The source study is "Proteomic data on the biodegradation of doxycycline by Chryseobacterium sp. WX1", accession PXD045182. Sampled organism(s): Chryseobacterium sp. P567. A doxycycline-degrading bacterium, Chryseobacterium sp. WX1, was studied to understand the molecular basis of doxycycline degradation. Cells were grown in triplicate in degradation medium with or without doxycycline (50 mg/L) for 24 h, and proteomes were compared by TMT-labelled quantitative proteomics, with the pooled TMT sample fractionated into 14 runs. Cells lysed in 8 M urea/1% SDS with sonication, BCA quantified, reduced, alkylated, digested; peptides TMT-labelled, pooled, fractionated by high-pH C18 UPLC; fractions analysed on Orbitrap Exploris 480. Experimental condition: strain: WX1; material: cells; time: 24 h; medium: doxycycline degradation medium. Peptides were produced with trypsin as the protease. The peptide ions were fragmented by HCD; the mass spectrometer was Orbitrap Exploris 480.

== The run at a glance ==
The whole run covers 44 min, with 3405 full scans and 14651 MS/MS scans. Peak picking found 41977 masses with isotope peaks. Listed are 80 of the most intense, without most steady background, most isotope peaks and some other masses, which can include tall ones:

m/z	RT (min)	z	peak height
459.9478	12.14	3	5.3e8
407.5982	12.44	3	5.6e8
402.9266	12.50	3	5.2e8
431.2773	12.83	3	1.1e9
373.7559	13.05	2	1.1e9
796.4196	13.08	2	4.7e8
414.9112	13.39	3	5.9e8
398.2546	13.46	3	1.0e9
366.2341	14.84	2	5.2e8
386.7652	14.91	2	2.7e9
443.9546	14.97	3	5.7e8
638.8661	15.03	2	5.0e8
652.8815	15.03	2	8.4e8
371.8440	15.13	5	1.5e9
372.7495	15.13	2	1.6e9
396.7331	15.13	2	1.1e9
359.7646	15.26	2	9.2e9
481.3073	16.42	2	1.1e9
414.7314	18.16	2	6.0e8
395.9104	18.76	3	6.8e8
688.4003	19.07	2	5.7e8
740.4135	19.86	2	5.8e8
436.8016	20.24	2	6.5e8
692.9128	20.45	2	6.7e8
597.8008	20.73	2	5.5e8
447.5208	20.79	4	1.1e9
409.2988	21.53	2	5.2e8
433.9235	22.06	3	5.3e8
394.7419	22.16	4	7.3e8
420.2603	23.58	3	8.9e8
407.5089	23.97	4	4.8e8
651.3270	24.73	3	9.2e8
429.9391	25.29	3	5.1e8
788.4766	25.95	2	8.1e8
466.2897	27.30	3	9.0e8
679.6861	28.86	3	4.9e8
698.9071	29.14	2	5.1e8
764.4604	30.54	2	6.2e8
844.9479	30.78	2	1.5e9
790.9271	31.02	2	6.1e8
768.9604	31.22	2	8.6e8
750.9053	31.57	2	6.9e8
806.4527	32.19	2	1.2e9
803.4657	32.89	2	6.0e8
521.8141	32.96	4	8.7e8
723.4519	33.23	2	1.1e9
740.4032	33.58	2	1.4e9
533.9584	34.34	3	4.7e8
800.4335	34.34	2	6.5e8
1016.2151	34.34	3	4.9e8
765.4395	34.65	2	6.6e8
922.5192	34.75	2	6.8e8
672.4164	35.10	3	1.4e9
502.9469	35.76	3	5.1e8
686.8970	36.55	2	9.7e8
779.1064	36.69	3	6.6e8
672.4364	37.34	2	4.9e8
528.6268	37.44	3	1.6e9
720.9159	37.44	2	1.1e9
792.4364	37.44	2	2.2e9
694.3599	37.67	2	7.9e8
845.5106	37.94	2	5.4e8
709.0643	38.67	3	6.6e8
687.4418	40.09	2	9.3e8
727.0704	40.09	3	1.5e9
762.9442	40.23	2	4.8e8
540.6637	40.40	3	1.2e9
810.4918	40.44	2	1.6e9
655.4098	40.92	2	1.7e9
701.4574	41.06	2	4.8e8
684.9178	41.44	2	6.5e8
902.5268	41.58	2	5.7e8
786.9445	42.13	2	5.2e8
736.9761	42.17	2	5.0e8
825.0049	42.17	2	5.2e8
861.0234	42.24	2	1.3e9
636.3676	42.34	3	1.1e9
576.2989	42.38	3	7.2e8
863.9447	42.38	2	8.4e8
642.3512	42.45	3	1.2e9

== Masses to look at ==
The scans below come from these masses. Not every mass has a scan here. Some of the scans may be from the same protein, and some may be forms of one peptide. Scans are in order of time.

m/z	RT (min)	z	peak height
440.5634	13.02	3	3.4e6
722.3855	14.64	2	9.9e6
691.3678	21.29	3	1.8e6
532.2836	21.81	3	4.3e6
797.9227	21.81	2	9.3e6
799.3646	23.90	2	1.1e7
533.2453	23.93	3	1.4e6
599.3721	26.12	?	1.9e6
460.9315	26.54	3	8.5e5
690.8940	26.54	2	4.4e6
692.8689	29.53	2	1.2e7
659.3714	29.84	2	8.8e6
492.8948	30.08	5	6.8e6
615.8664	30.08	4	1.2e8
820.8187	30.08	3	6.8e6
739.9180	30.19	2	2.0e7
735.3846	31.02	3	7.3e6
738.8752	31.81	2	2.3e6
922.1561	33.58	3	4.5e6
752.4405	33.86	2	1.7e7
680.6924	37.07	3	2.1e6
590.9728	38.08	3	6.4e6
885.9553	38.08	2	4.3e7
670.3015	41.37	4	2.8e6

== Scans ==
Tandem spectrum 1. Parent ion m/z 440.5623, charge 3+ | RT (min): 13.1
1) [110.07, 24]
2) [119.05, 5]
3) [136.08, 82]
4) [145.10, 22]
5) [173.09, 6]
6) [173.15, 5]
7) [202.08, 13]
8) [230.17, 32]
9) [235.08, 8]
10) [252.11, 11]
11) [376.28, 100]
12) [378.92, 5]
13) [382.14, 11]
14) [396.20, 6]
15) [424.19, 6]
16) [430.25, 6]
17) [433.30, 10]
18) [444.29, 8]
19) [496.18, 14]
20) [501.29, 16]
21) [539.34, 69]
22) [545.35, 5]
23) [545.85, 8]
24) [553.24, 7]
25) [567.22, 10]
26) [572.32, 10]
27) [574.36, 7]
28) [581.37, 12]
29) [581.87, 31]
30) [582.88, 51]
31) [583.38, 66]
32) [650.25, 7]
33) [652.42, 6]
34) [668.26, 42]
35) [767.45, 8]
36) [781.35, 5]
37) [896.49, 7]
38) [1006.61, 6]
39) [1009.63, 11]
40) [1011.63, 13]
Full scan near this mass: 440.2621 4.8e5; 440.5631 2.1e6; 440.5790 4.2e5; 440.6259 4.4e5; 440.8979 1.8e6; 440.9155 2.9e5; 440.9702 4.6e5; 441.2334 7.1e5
Match: TANHEDIYK(tmt) (prob. 0.99)
Marked peaks:
376.28,y1 +K(tmt)
539.34,y2 +Y
652.42,y3 +I
767.45,y4 +D
896.49,y5 +E
173.09,b2 +TA
424.19,b4 +NH
553.24,b5 +E
668.26,b6 +D
781.35,b7 +I
650.25,b6-H2O
145.10,a2
396.20,a4
252.11,NH internal
382.14,HED internal
496.18,NHED internal
110.07,imm. H
136.08,imm. Y
230.17,tag ion

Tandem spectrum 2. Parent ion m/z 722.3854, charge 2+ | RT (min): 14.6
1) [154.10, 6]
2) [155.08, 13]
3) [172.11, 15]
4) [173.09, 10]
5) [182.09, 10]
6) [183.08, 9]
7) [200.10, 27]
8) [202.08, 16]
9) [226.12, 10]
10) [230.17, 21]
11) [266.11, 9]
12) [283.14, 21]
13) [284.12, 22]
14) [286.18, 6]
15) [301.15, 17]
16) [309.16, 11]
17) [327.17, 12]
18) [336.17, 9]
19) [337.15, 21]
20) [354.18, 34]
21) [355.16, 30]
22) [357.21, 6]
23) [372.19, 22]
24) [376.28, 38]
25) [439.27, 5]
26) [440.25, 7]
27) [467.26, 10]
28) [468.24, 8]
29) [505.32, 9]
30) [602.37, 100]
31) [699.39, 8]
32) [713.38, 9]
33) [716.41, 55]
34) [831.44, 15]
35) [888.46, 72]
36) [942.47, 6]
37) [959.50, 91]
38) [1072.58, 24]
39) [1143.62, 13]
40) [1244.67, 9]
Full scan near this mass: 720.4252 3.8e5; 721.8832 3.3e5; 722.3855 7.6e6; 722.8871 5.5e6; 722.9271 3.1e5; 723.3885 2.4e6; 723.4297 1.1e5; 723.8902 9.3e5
Match: no peptide assigned

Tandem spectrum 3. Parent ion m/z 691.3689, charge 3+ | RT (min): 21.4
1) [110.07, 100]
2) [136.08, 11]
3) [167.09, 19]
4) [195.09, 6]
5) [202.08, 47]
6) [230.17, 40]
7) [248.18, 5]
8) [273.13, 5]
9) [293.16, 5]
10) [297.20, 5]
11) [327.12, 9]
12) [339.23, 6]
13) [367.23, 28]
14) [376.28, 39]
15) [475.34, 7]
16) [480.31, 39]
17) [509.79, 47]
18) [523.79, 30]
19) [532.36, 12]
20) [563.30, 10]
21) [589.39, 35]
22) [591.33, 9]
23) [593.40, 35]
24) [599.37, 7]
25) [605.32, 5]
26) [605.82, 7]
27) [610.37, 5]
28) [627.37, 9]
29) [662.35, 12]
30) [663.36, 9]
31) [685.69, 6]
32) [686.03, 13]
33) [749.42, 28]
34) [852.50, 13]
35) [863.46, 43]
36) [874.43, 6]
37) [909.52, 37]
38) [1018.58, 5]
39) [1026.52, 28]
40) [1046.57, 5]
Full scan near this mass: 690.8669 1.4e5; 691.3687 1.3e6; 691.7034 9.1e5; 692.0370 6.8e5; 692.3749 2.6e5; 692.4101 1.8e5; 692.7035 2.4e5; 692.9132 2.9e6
Match: (tmt)-HIIVC(cam)GHYNC(cam)GGVK(tmt) (prob. 0.99)
Marked peaks:
376.28,y1 +K(tmt)
475.34,y2 +V
532.36,y3 +G
589.39,y4 +G
749.42,y5 +C(cam)
863.46,y6 +N
1026.52,y7 +Y
367.23,b1 +(tmt)-H
480.31,b2 +I
593.40,b3 +I
297.20,b3(2+)
852.50,b5 +VC(cam)
909.52,b6 +G
1046.57,b7 +H
523.79,b7(2+)
605.32,b8(2+) +Y
662.35,b9(2+) +N
339.23,a1
1018.58,a7
685.69,precursor-NH3(3+)
167.09,GH-CO internal
195.09,GH internal
110.07,imm. H
136.08,imm. Y
230.17,tag ion
605.82,b8(2+) iso1
686.03,precursor-NH3(3+) iso1

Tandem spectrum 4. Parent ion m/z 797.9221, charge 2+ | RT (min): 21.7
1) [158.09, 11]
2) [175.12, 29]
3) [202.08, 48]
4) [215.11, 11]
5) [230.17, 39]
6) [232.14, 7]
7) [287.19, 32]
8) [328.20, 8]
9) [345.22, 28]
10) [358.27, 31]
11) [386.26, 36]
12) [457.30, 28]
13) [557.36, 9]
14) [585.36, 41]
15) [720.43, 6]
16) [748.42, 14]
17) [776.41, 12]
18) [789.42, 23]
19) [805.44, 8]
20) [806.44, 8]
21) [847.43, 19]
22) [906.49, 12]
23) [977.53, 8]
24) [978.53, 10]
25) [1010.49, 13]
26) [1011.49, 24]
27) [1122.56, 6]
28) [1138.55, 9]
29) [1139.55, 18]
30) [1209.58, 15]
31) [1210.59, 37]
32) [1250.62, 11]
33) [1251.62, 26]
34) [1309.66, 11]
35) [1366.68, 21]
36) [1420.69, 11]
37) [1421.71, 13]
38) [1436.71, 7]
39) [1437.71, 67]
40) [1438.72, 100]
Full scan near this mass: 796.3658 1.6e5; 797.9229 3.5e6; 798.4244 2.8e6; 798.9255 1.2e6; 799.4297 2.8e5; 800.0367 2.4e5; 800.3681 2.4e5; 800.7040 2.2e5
Match: (tmt)-GVAQYGTASGELGR (prob. 0.99)
Marked peaks:
175.12,y1 +R
232.14,y2 +G
345.22,y3 +L
847.43,y9
1010.49,y10 +Y
1138.55,y11 +Q
1209.58,y12 +A
287.19,b1 +(tmt)-G
386.26,b2 +V
457.30,b3 +A
585.36,b4 +Q
748.42,b5 +Y
805.44,b6 +G
906.49,b7 +T
977.53,b8 +A
1250.62,b11 +SGE
158.09,y1-NH3
215.11,y2-NH3
328.20,y3-NH3
358.27,a2
557.36,a4
720.43,a5
230.17,tag ion
806.44,b6 iso1

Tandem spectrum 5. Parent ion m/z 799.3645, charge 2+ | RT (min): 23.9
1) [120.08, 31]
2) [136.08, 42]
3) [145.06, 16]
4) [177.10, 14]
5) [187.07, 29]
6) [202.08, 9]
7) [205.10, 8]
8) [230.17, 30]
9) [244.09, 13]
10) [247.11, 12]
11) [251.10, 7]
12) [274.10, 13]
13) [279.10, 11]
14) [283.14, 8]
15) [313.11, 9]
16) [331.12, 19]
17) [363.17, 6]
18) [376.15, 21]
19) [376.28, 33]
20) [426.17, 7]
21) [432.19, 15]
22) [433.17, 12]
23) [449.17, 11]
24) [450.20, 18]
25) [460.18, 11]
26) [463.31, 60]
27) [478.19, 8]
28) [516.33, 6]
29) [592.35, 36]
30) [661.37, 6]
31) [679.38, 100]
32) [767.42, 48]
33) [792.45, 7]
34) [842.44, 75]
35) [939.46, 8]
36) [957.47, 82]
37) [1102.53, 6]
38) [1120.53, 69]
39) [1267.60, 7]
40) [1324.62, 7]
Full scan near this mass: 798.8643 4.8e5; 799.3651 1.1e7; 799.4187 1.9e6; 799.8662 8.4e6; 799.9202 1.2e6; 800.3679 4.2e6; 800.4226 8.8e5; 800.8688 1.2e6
Match: SGEGFYDYSESK(tmt) (prob. 0.99)
Marked peaks:
376.28,y1 +K(tmt)
463.31,y2 +S
592.35,y3 +E
679.38,y4 +S
842.44,y5 +Y
957.47,y6 +D
1120.53,y7 +Y
1267.60,y8 +F
1324.62,y9 +G
145.06,b2 +SG
274.10,b3 +E
331.12,b4 +G
478.19,b5 +F
661.37,y4-H2O
939.46,y6-H2O
1102.53,y7-H2O
313.11,b4-H2O
460.18,b5-H2O
450.20,a5
177.10,GF-CO internal
187.07,GE internal
205.10,GF internal
244.09,GEG internal
251.10,YS internal
279.10,YD internal
426.17,FYD internal
120.08,imm. F
136.08,imm. Y
230.17,tag ion

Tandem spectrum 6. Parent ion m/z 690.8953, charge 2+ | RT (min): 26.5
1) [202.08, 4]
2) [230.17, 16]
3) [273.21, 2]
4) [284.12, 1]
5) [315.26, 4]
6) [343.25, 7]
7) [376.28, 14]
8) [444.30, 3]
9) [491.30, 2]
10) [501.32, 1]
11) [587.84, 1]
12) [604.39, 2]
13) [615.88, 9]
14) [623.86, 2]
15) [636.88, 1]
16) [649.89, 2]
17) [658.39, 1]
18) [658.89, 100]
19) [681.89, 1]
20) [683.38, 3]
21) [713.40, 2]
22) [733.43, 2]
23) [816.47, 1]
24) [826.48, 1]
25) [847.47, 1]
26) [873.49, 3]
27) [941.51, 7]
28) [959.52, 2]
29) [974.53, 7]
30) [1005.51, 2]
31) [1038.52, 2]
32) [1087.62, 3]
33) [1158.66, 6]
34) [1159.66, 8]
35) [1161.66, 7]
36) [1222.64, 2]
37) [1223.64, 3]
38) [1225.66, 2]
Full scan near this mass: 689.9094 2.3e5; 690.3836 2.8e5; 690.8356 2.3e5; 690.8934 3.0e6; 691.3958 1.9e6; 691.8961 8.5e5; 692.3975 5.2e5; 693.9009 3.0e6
Match: (tmt)-LTGM(ox)ELDK(tmt) (prob. 0.99)
Marked peaks:
376.28,y1 +K(tmt)
491.30,y2 +D
604.39,y3 +L
733.43,y4 +E
343.25,b1 +(tmt)-L
444.30,b2 +T
501.32,b3 +G
1005.51,b7
816.47,y5-CH4SO
873.49,y6-CH4SO
974.53,y7-CH4SO
713.40,b5-CH4SO
826.48,b6-CH4SO
941.51,b7-CH4SO
315.26,a1
658.89,precursor-CH4SO(2+)
681.89,precursor-H2O(2+)
230.17,tag ion

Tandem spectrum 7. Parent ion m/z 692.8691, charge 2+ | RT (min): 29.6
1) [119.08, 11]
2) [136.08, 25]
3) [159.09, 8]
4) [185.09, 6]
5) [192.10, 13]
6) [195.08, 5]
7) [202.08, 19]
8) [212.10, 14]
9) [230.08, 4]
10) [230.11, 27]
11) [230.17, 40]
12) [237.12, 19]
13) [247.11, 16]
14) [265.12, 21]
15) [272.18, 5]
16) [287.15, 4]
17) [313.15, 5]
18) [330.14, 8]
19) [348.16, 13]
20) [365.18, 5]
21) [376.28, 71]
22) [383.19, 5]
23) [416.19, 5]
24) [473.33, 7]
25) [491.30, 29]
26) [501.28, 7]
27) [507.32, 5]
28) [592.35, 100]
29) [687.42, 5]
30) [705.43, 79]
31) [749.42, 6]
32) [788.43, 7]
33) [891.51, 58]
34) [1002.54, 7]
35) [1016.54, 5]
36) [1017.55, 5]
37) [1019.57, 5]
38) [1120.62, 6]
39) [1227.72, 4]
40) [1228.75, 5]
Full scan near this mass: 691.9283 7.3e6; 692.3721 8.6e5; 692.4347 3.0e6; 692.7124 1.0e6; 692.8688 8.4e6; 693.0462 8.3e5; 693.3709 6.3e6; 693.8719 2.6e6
Match: YTTQWLTDK(tmt) (prob. 0.99)
Marked peaks:
376.28,y1 +K(tmt)
491.30,y2 +D
592.35,y3 +T
705.43,y4 +L
891.51,y5 +W
1019.57,y6 +Q
1120.62,y7 +T
265.12,b2 +YT
687.42,y4-H2O
1002.54,y6-NH3
501.28,y6-H2O(2+)
247.11,b2-H2O
348.16,b3-H2O
237.12,a2
212.10,TQ-H2O internal
230.11,TQ internal
416.19,TQW internal
136.08,imm. Y
159.09,imm. W
230.17,tag ion

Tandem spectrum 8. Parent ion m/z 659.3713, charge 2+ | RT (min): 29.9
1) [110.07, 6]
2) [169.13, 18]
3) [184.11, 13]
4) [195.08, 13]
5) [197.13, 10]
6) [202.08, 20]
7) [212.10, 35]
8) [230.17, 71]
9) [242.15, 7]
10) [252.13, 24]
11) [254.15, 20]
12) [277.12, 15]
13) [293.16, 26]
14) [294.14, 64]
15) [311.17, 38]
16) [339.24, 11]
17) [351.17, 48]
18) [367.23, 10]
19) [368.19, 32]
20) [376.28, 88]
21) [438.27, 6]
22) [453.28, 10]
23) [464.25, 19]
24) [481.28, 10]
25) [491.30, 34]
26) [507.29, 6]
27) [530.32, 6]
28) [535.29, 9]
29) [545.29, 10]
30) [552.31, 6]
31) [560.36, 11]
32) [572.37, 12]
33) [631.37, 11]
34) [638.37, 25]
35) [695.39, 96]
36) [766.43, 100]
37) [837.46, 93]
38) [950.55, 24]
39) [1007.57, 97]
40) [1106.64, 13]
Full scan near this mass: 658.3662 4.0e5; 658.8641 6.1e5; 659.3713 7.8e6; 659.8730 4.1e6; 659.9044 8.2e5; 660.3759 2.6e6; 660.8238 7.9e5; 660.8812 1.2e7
Match: NPVGLAAGFDK(tmt) (prob. 0.99)
Marked peaks:
376.28,y1 +K(tmt)
491.30,y2 +D
638.37,y3 +F
695.39,y4 +G
766.43,y5 +A
837.46,y6 +A
950.55,y7 +L
1007.57,y8 +G
1106.64,y9 +V
212.10,b2 +NP
311.17,b3 +V
368.19,b4 +G
481.28,b5 +L
552.31,b6 +A
195.08,b2-NH3
293.16,b3-H2O
294.14,b3-NH3
351.17,b4-NH3
464.25,b5-NH3
535.29,b6-NH3
184.11,a2
453.28,a5
169.13,PV-CO internal
197.13,PV internal
242.15,GLA internal
254.15,PVG internal
367.23,PVGL internal
438.27,PVGLA internal
230.17,tag ion

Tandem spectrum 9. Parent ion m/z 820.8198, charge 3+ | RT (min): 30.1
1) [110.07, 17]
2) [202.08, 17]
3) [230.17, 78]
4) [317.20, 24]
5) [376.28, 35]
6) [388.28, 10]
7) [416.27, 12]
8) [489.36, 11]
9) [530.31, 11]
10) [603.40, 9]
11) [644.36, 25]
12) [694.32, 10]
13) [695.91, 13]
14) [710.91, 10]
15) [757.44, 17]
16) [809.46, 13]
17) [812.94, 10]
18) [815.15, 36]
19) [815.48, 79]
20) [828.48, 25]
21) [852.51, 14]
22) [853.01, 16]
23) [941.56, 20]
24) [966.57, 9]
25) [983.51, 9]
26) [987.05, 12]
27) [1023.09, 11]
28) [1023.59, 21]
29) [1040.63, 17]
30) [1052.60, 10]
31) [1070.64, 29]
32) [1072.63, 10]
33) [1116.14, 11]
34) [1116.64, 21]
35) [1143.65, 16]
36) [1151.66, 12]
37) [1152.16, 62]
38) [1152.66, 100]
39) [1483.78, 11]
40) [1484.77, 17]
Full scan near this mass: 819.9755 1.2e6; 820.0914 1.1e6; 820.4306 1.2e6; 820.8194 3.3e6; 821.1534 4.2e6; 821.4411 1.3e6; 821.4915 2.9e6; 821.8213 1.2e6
Match: (tmt)-SVNNIALVHGRPEQLNLK(tmt) (prob. 0.99)
Marked peaks:
376.28,y1 +K(tmt)
489.36,y2 +L
603.40,y3 +N
1070.64,y7
710.91,y10(2+) +HGR
852.51,y13(2+) +ALV
1023.09,y16(2+) +NNI
1072.63,y17(2+) +V
317.20,b1 +(tmt)-S
416.27,b2 +V
530.31,b3 +N
644.36,b4 +N
757.44,b5 +I
828.48,b6 +A
941.56,b7 +L
1040.63,b8 +V
695.91,b11(2+) +HGR
1023.59,b8-NH3
388.28,a2
815.15,precursor-NH3(3+)
110.07,imm. H
230.17,tag ion
815.48,precursor-NH3(3+) iso1
853.01,y13(2+) iso1

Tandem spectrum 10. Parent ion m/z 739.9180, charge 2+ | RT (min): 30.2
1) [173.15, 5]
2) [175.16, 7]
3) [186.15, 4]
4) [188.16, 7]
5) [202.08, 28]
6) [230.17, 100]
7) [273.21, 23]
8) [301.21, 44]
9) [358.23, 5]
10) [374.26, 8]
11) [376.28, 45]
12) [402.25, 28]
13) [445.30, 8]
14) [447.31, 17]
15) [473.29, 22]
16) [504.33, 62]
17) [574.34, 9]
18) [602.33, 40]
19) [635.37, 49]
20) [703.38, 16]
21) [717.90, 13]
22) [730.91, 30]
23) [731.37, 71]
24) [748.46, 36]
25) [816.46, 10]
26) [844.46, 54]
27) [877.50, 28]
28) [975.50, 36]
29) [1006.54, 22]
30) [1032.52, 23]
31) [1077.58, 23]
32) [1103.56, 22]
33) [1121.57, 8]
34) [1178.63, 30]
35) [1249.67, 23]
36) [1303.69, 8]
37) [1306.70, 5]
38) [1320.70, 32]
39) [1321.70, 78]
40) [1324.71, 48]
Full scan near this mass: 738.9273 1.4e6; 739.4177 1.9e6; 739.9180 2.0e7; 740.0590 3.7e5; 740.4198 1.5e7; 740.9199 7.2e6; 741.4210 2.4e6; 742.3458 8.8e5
Match: (tmt)-ATAEELMGAK(tmt) (prob. 0.70) / (tmt)-ATAEEIMGAK(tmt) (prob. 0.30)
Marked peaks (best match):
376.28,y1 +K(tmt)
447.31,y2 +A
504.33,y3 +G
635.37,y4 +M
748.46,y5 +L
877.50,y6 +E
1006.54,y7 +E
1077.58,y8 +A
1178.63,y9 +T
301.21,b1 +(tmt)-A
402.25,b2 +T
473.29,b3 +A
602.33,b4 +E
731.37,b5 +E
844.46,b6 +L
975.50,b7 +M
1032.52,b8 +G
1103.56,b9 +A
273.21,a1
374.26,a2
445.30,a3
574.34,a4
703.38,a5
816.46,a6
730.91,precursor-H2O(2+)
230.17,tag ion

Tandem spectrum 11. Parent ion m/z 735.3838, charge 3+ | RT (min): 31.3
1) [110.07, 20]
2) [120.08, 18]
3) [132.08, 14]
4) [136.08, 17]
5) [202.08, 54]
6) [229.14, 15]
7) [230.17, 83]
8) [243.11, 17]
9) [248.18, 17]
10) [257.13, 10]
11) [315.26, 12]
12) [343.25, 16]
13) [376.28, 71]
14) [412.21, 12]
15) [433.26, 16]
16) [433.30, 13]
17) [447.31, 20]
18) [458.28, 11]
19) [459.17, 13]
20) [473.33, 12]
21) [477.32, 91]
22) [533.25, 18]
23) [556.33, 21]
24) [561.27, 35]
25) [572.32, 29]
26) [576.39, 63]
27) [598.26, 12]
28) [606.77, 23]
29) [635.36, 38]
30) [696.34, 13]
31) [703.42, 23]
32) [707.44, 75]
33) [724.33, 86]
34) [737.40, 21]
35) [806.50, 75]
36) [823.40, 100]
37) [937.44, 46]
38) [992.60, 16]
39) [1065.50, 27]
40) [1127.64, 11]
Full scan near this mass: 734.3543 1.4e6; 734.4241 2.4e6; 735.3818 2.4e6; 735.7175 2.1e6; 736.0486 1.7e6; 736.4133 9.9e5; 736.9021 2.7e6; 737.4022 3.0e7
Match: (tmt)-DSEYVNQM(ox)SVVMVTK(tmt) (prob. 0.99)
Marked peaks:
376.28,y1 +K(tmt)
477.32,y2 +T
576.39,y3 +V
806.50,y5 +VM
992.60,y7 +SV
561.27,b3 +(tmt)-DSE
724.33,b4 +Y
823.40,b5 +V
937.44,b6 +N
1065.50,b7 +Q
696.34,a4
243.11,NQ internal
136.08,imm. Y
230.17,tag ion

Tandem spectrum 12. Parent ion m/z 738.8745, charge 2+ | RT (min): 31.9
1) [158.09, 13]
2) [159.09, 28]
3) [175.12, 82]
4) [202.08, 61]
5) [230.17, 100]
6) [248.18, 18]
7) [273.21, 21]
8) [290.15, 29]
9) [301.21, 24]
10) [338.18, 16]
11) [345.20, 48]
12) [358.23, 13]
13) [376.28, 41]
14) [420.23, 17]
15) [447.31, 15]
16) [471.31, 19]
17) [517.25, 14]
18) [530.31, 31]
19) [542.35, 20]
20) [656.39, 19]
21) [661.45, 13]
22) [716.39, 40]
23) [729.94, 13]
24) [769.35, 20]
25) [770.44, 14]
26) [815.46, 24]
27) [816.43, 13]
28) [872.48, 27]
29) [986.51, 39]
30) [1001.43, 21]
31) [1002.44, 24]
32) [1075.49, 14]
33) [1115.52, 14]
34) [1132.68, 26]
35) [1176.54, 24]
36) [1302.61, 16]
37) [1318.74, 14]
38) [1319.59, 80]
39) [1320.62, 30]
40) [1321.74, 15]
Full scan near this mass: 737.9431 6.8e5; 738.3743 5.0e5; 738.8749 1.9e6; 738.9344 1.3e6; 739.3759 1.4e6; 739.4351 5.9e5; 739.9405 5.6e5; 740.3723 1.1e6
Match: (tmt)-ATGAWVGWEDR (prob. 0.99)
Marked peaks:
175.12,y1 +R
290.15,y2 +D
1075.49,y9
1176.54,y10 +T
301.21,b1 +(tmt)-A
530.31,b4 +TGA
716.39,b5 +W
815.46,b6 +V
872.48,b7 +G
158.09,y1-NH3
273.21,a1
159.09,imm. W
230.17,tag ion

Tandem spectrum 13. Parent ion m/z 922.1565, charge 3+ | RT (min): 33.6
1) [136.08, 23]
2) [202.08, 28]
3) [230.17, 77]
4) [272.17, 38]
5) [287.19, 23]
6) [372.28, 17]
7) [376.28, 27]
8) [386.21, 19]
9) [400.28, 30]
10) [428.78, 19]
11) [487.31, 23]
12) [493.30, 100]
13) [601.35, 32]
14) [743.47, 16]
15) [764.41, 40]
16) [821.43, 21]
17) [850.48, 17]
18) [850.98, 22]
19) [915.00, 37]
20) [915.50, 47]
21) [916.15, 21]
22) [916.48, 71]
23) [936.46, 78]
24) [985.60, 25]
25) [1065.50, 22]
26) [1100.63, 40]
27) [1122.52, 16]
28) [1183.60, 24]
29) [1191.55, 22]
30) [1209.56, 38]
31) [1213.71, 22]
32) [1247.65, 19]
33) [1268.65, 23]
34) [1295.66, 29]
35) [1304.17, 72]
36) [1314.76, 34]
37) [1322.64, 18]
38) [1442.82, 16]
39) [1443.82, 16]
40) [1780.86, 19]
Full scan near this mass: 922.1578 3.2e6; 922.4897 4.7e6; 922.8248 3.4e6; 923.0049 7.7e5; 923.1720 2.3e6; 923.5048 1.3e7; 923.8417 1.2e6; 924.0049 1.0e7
Match: (tmt)-GLSGGYGDEGSLQTIDEIK(tmt)NPR (prob. 0.99)
Marked peaks:
272.17,y2 +PR
386.21,y3 +N
743.47,y4 +K(tmt)
428.78,y5(2+) +I
985.60,y6 +E
493.30,y6(2+)
1100.63,y7 +D
1213.71,y8 +I
1314.76,y9 +T
1442.82,y10 +Q
850.48,y13(2+) +GSL
915.00,y14(2+) +E
287.19,b1 +(tmt)-G
400.28,b2 +L
487.31,b3 +S
601.35,b5 +GG
764.41,b6 +Y
821.43,b7 +G
936.46,b8 +D
1065.50,b9 +E
1122.52,b10 +G
1209.56,b11 +S
1322.64,b12 +L
1191.55,b11-H2O
372.28,a2
916.15,precursor-H2O(3+)
916.48,precursor-NH3(3+)
136.08,imm. Y
230.17,tag ion
850.98,y13(2+) iso1
915.50,y14(2+) iso1
1443.82,y10 iso1

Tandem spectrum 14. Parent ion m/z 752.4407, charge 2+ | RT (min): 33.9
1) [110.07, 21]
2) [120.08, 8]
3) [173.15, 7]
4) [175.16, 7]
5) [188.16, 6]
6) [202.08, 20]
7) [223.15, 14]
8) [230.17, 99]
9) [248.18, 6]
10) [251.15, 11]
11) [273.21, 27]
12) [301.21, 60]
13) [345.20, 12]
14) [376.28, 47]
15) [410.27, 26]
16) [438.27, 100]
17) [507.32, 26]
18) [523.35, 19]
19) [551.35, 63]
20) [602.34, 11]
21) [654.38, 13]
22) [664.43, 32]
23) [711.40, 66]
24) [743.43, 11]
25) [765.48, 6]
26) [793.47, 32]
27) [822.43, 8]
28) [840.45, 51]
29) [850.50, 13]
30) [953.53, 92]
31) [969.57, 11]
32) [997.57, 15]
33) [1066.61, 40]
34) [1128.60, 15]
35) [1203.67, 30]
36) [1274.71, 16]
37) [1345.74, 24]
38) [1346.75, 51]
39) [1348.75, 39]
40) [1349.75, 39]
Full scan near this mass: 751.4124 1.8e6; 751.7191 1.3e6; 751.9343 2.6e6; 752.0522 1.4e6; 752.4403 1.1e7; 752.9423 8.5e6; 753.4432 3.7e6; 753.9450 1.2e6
Match: (tmt)-AHILEGFMK(tmt) (prob. 0.99)
Marked peaks:
376.28,y1 +K(tmt)
507.32,y2 +M
654.38,y3 +F
711.40,y4 +G
840.45,y5 +E
953.53,y6 +L
1066.61,y7 +I
1203.67,y8 +H
602.34,y8(2+)
301.21,b1 +(tmt)-A
438.27,b2 +H
551.35,b3 +I
664.43,b4 +L
793.47,b5 +E
850.50,b6 +G
997.57,b7 +F
1128.60,b8 +M
822.43,y5-H2O
273.21,a1
410.27,a2
523.35,a3
765.48,a5
969.57,a7
743.43,precursor-H2O(2+)
223.15,HI-CO internal
251.15,HI internal
110.07,imm. H
120.08,imm. F
230.17,tag ion

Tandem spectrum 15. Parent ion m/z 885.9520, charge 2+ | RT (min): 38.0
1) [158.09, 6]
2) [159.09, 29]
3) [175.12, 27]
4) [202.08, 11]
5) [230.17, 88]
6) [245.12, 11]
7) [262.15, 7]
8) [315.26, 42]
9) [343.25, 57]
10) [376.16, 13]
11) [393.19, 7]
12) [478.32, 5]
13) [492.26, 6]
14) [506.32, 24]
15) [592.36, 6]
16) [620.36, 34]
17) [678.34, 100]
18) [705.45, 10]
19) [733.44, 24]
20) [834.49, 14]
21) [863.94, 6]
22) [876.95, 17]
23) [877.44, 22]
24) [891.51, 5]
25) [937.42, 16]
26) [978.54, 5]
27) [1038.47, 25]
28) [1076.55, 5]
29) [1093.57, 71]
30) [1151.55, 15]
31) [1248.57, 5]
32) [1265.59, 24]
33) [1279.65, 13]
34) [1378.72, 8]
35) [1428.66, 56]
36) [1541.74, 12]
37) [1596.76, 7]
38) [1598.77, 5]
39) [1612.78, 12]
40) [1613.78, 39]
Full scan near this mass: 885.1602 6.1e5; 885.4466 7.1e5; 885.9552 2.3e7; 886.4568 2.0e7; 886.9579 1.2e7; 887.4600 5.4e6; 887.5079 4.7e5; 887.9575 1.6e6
Match: (tmt)-IYNLTGSDWVMSR (prob. 0.99)
Marked peaks:
175.12,y1 +R
262.15,y2 +S
393.19,y3 +M
492.26,y4 +V
678.34,y5 +W
937.42,y8 +GSD
1038.47,y9 +T
1151.55,y10 +L
1265.59,y11 +N
1428.66,y12 +Y
343.25,b1 +(tmt)-I
506.32,b2 +Y
620.36,b3 +N
733.44,b4 +L
834.49,b5 +T
891.51,b6 +G
978.54,b7 +S
1093.57,b8 +D
1279.65,b9 +W
1378.72,b10 +V
158.09,y1-NH3
245.12,y2-NH3
376.16,y3-NH3
1248.57,y11-NH3
1076.55,b8-NH3
315.26,a1
478.32,a2
592.36,a3
705.45,a4
876.95,precursor-H2O(2+)
877.44,precursor-NH3(2+)
159.09,imm. W
230.17,tag ion

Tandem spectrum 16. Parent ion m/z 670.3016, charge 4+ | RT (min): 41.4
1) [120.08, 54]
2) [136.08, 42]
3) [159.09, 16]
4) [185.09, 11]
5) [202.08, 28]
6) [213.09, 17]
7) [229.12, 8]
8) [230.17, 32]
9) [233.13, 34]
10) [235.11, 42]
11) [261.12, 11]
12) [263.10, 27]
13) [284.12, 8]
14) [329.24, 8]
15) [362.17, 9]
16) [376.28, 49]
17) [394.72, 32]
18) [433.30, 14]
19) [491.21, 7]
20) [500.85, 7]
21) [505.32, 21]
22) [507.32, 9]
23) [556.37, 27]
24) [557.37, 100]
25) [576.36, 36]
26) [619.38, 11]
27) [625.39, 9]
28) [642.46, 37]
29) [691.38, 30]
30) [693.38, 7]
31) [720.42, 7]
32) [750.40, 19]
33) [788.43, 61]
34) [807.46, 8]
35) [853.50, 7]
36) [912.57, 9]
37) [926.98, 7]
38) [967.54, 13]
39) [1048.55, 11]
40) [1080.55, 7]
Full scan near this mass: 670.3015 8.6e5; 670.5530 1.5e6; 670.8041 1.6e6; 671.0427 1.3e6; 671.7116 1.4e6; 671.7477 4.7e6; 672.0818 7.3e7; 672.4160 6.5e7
Match: DFVEEC(cam)IEFMENSPYPDAEK(tmt) (prob. 0.90)
Marked peaks:
376.28,y1 +K(tmt)
505.32,y2 +E
576.36,y3 +A
691.38,y4 +D
788.43,y5 +P
394.72,y5(2+)
1048.55,y7 +PY
263.10,b2 +DF
362.17,b3 +V
491.21,b4 +E
235.11,a2
185.09,SP internal
213.09,PD internal
229.12,VE internal
233.13,PY-CO internal
261.12,PY internal
284.12,PDA internal
120.08,imm. F
136.08,imm. Y
230.17,tag ion

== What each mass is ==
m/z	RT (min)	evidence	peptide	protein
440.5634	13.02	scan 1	TANHEDIYK(tmt)	pdhA
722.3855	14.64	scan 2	unknown	-
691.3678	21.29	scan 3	(tmt)-HIIVC(cam)GHYNC(cam)GGVK(tmt)	Carbonic anhydrase (A0A1Z3W733)
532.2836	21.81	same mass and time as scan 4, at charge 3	(tmt)-GVAQYGTASGELGR	Peptidoglycan glycosyltransferase (A0A411DRK9)
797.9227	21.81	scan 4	(tmt)-GVAQYGTASGELGR	Peptidoglycan glycosyltransferase (A0A411DRK9)
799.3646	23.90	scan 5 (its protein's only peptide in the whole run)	SGEGFYDYSESK(tmt)	3-hydroxybutyryl-CoA dehydrogenase (A0A411DMF8) (rests on one peptide)
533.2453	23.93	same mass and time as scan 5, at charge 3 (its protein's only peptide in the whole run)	SGEGFYDYSESK(tmt)	3-hydroxybutyryl-CoA dehydrogenase (A0A411DMF8) (rests on one peptide)
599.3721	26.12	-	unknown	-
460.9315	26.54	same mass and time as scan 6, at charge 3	(tmt)-LTGM(ox)ELDK(tmt)	gyrA
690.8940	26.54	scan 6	(tmt)-LTGM(ox)ELDK(tmt)	gyrA
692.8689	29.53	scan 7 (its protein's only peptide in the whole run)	YTTQWLTDK(tmt)	GNAT family N-acetyltransferase (A0A411DN58) (rests on one peptide)
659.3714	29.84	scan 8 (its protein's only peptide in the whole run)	NPVGLAAGFDK(tmt)	pyrD (rests on one peptide)
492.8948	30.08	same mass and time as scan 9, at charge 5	(tmt)-SVNNIALVHGRPEQLNLK(tmt)	gyrA
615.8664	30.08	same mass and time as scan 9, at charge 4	(tmt)-SVNNIALVHGRPEQLNLK(tmt)	gyrA
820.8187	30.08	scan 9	(tmt)-SVNNIALVHGRPEQLNLK(tmt)	gyrA
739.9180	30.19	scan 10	(tmt)-ATAEELMGAK(tmt) (I or L uncertain)	Carbonic anhydrase (A0A1Z3W733)
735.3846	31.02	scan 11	(tmt)-DSEYVNQM(ox)SVVMVTK(tmt)	gyrA
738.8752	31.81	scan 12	(tmt)-ATGAWVGWEDR	Peptidoglycan glycosyltransferase (A0A411DRK9)
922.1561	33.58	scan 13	(tmt)-GLSGGYGDEGSLQTIDEIK(tmt)NPR	Peptidoglycan glycosyltransferase (A0A411DRK9)
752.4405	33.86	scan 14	(tmt)-AHILEGFMK(tmt)	gyrA
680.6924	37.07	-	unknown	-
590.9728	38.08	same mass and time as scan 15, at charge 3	(tmt)-IYNLTGSDWVMSR	Carbonic anhydrase (A0A1Z3W733)
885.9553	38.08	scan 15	(tmt)-IYNLTGSDWVMSR	Carbonic anhydrase (A0A1Z3W733)
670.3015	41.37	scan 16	DFVEEC(cam)IEFMENSPYPDAEK(tmt)	pdhA

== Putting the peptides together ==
- Scans 1 and 16: 2 peptides of Pyruvate dehydrogenase E1 component subunit alpha (pdhA, A0A411DTJ5, Chryseobacterium indologenes). These scans cover residues 187-195 and 295-314 of its 333 residues.
- Scans 3, 10 and 15: 3 peptides of Carbonic anhydrase (EG352_16525, A0A1Z3W733, Chryseobacterium indologenes). These scans cover residues 48-57, 93-106 and 207-219 of its 222 residues.
- Scans 4, 12 and 13: 3 peptides of Peptidoglycan glycosyltransferase (EU348_18195, A0A411DRK9, Chryseobacterium indologenes). These scans cover residues 629-642, 674-684 and 740-761 of its 792 residues.
- Scans 6, 9, 11 and 14: 4 peptides of DNA gyrase subunit A (gyrA, A0A411DIH4, Chryseobacterium indologenes). These scans cover residues 329-346, 375-383, 433-440 and 609-623 of its 864 residues.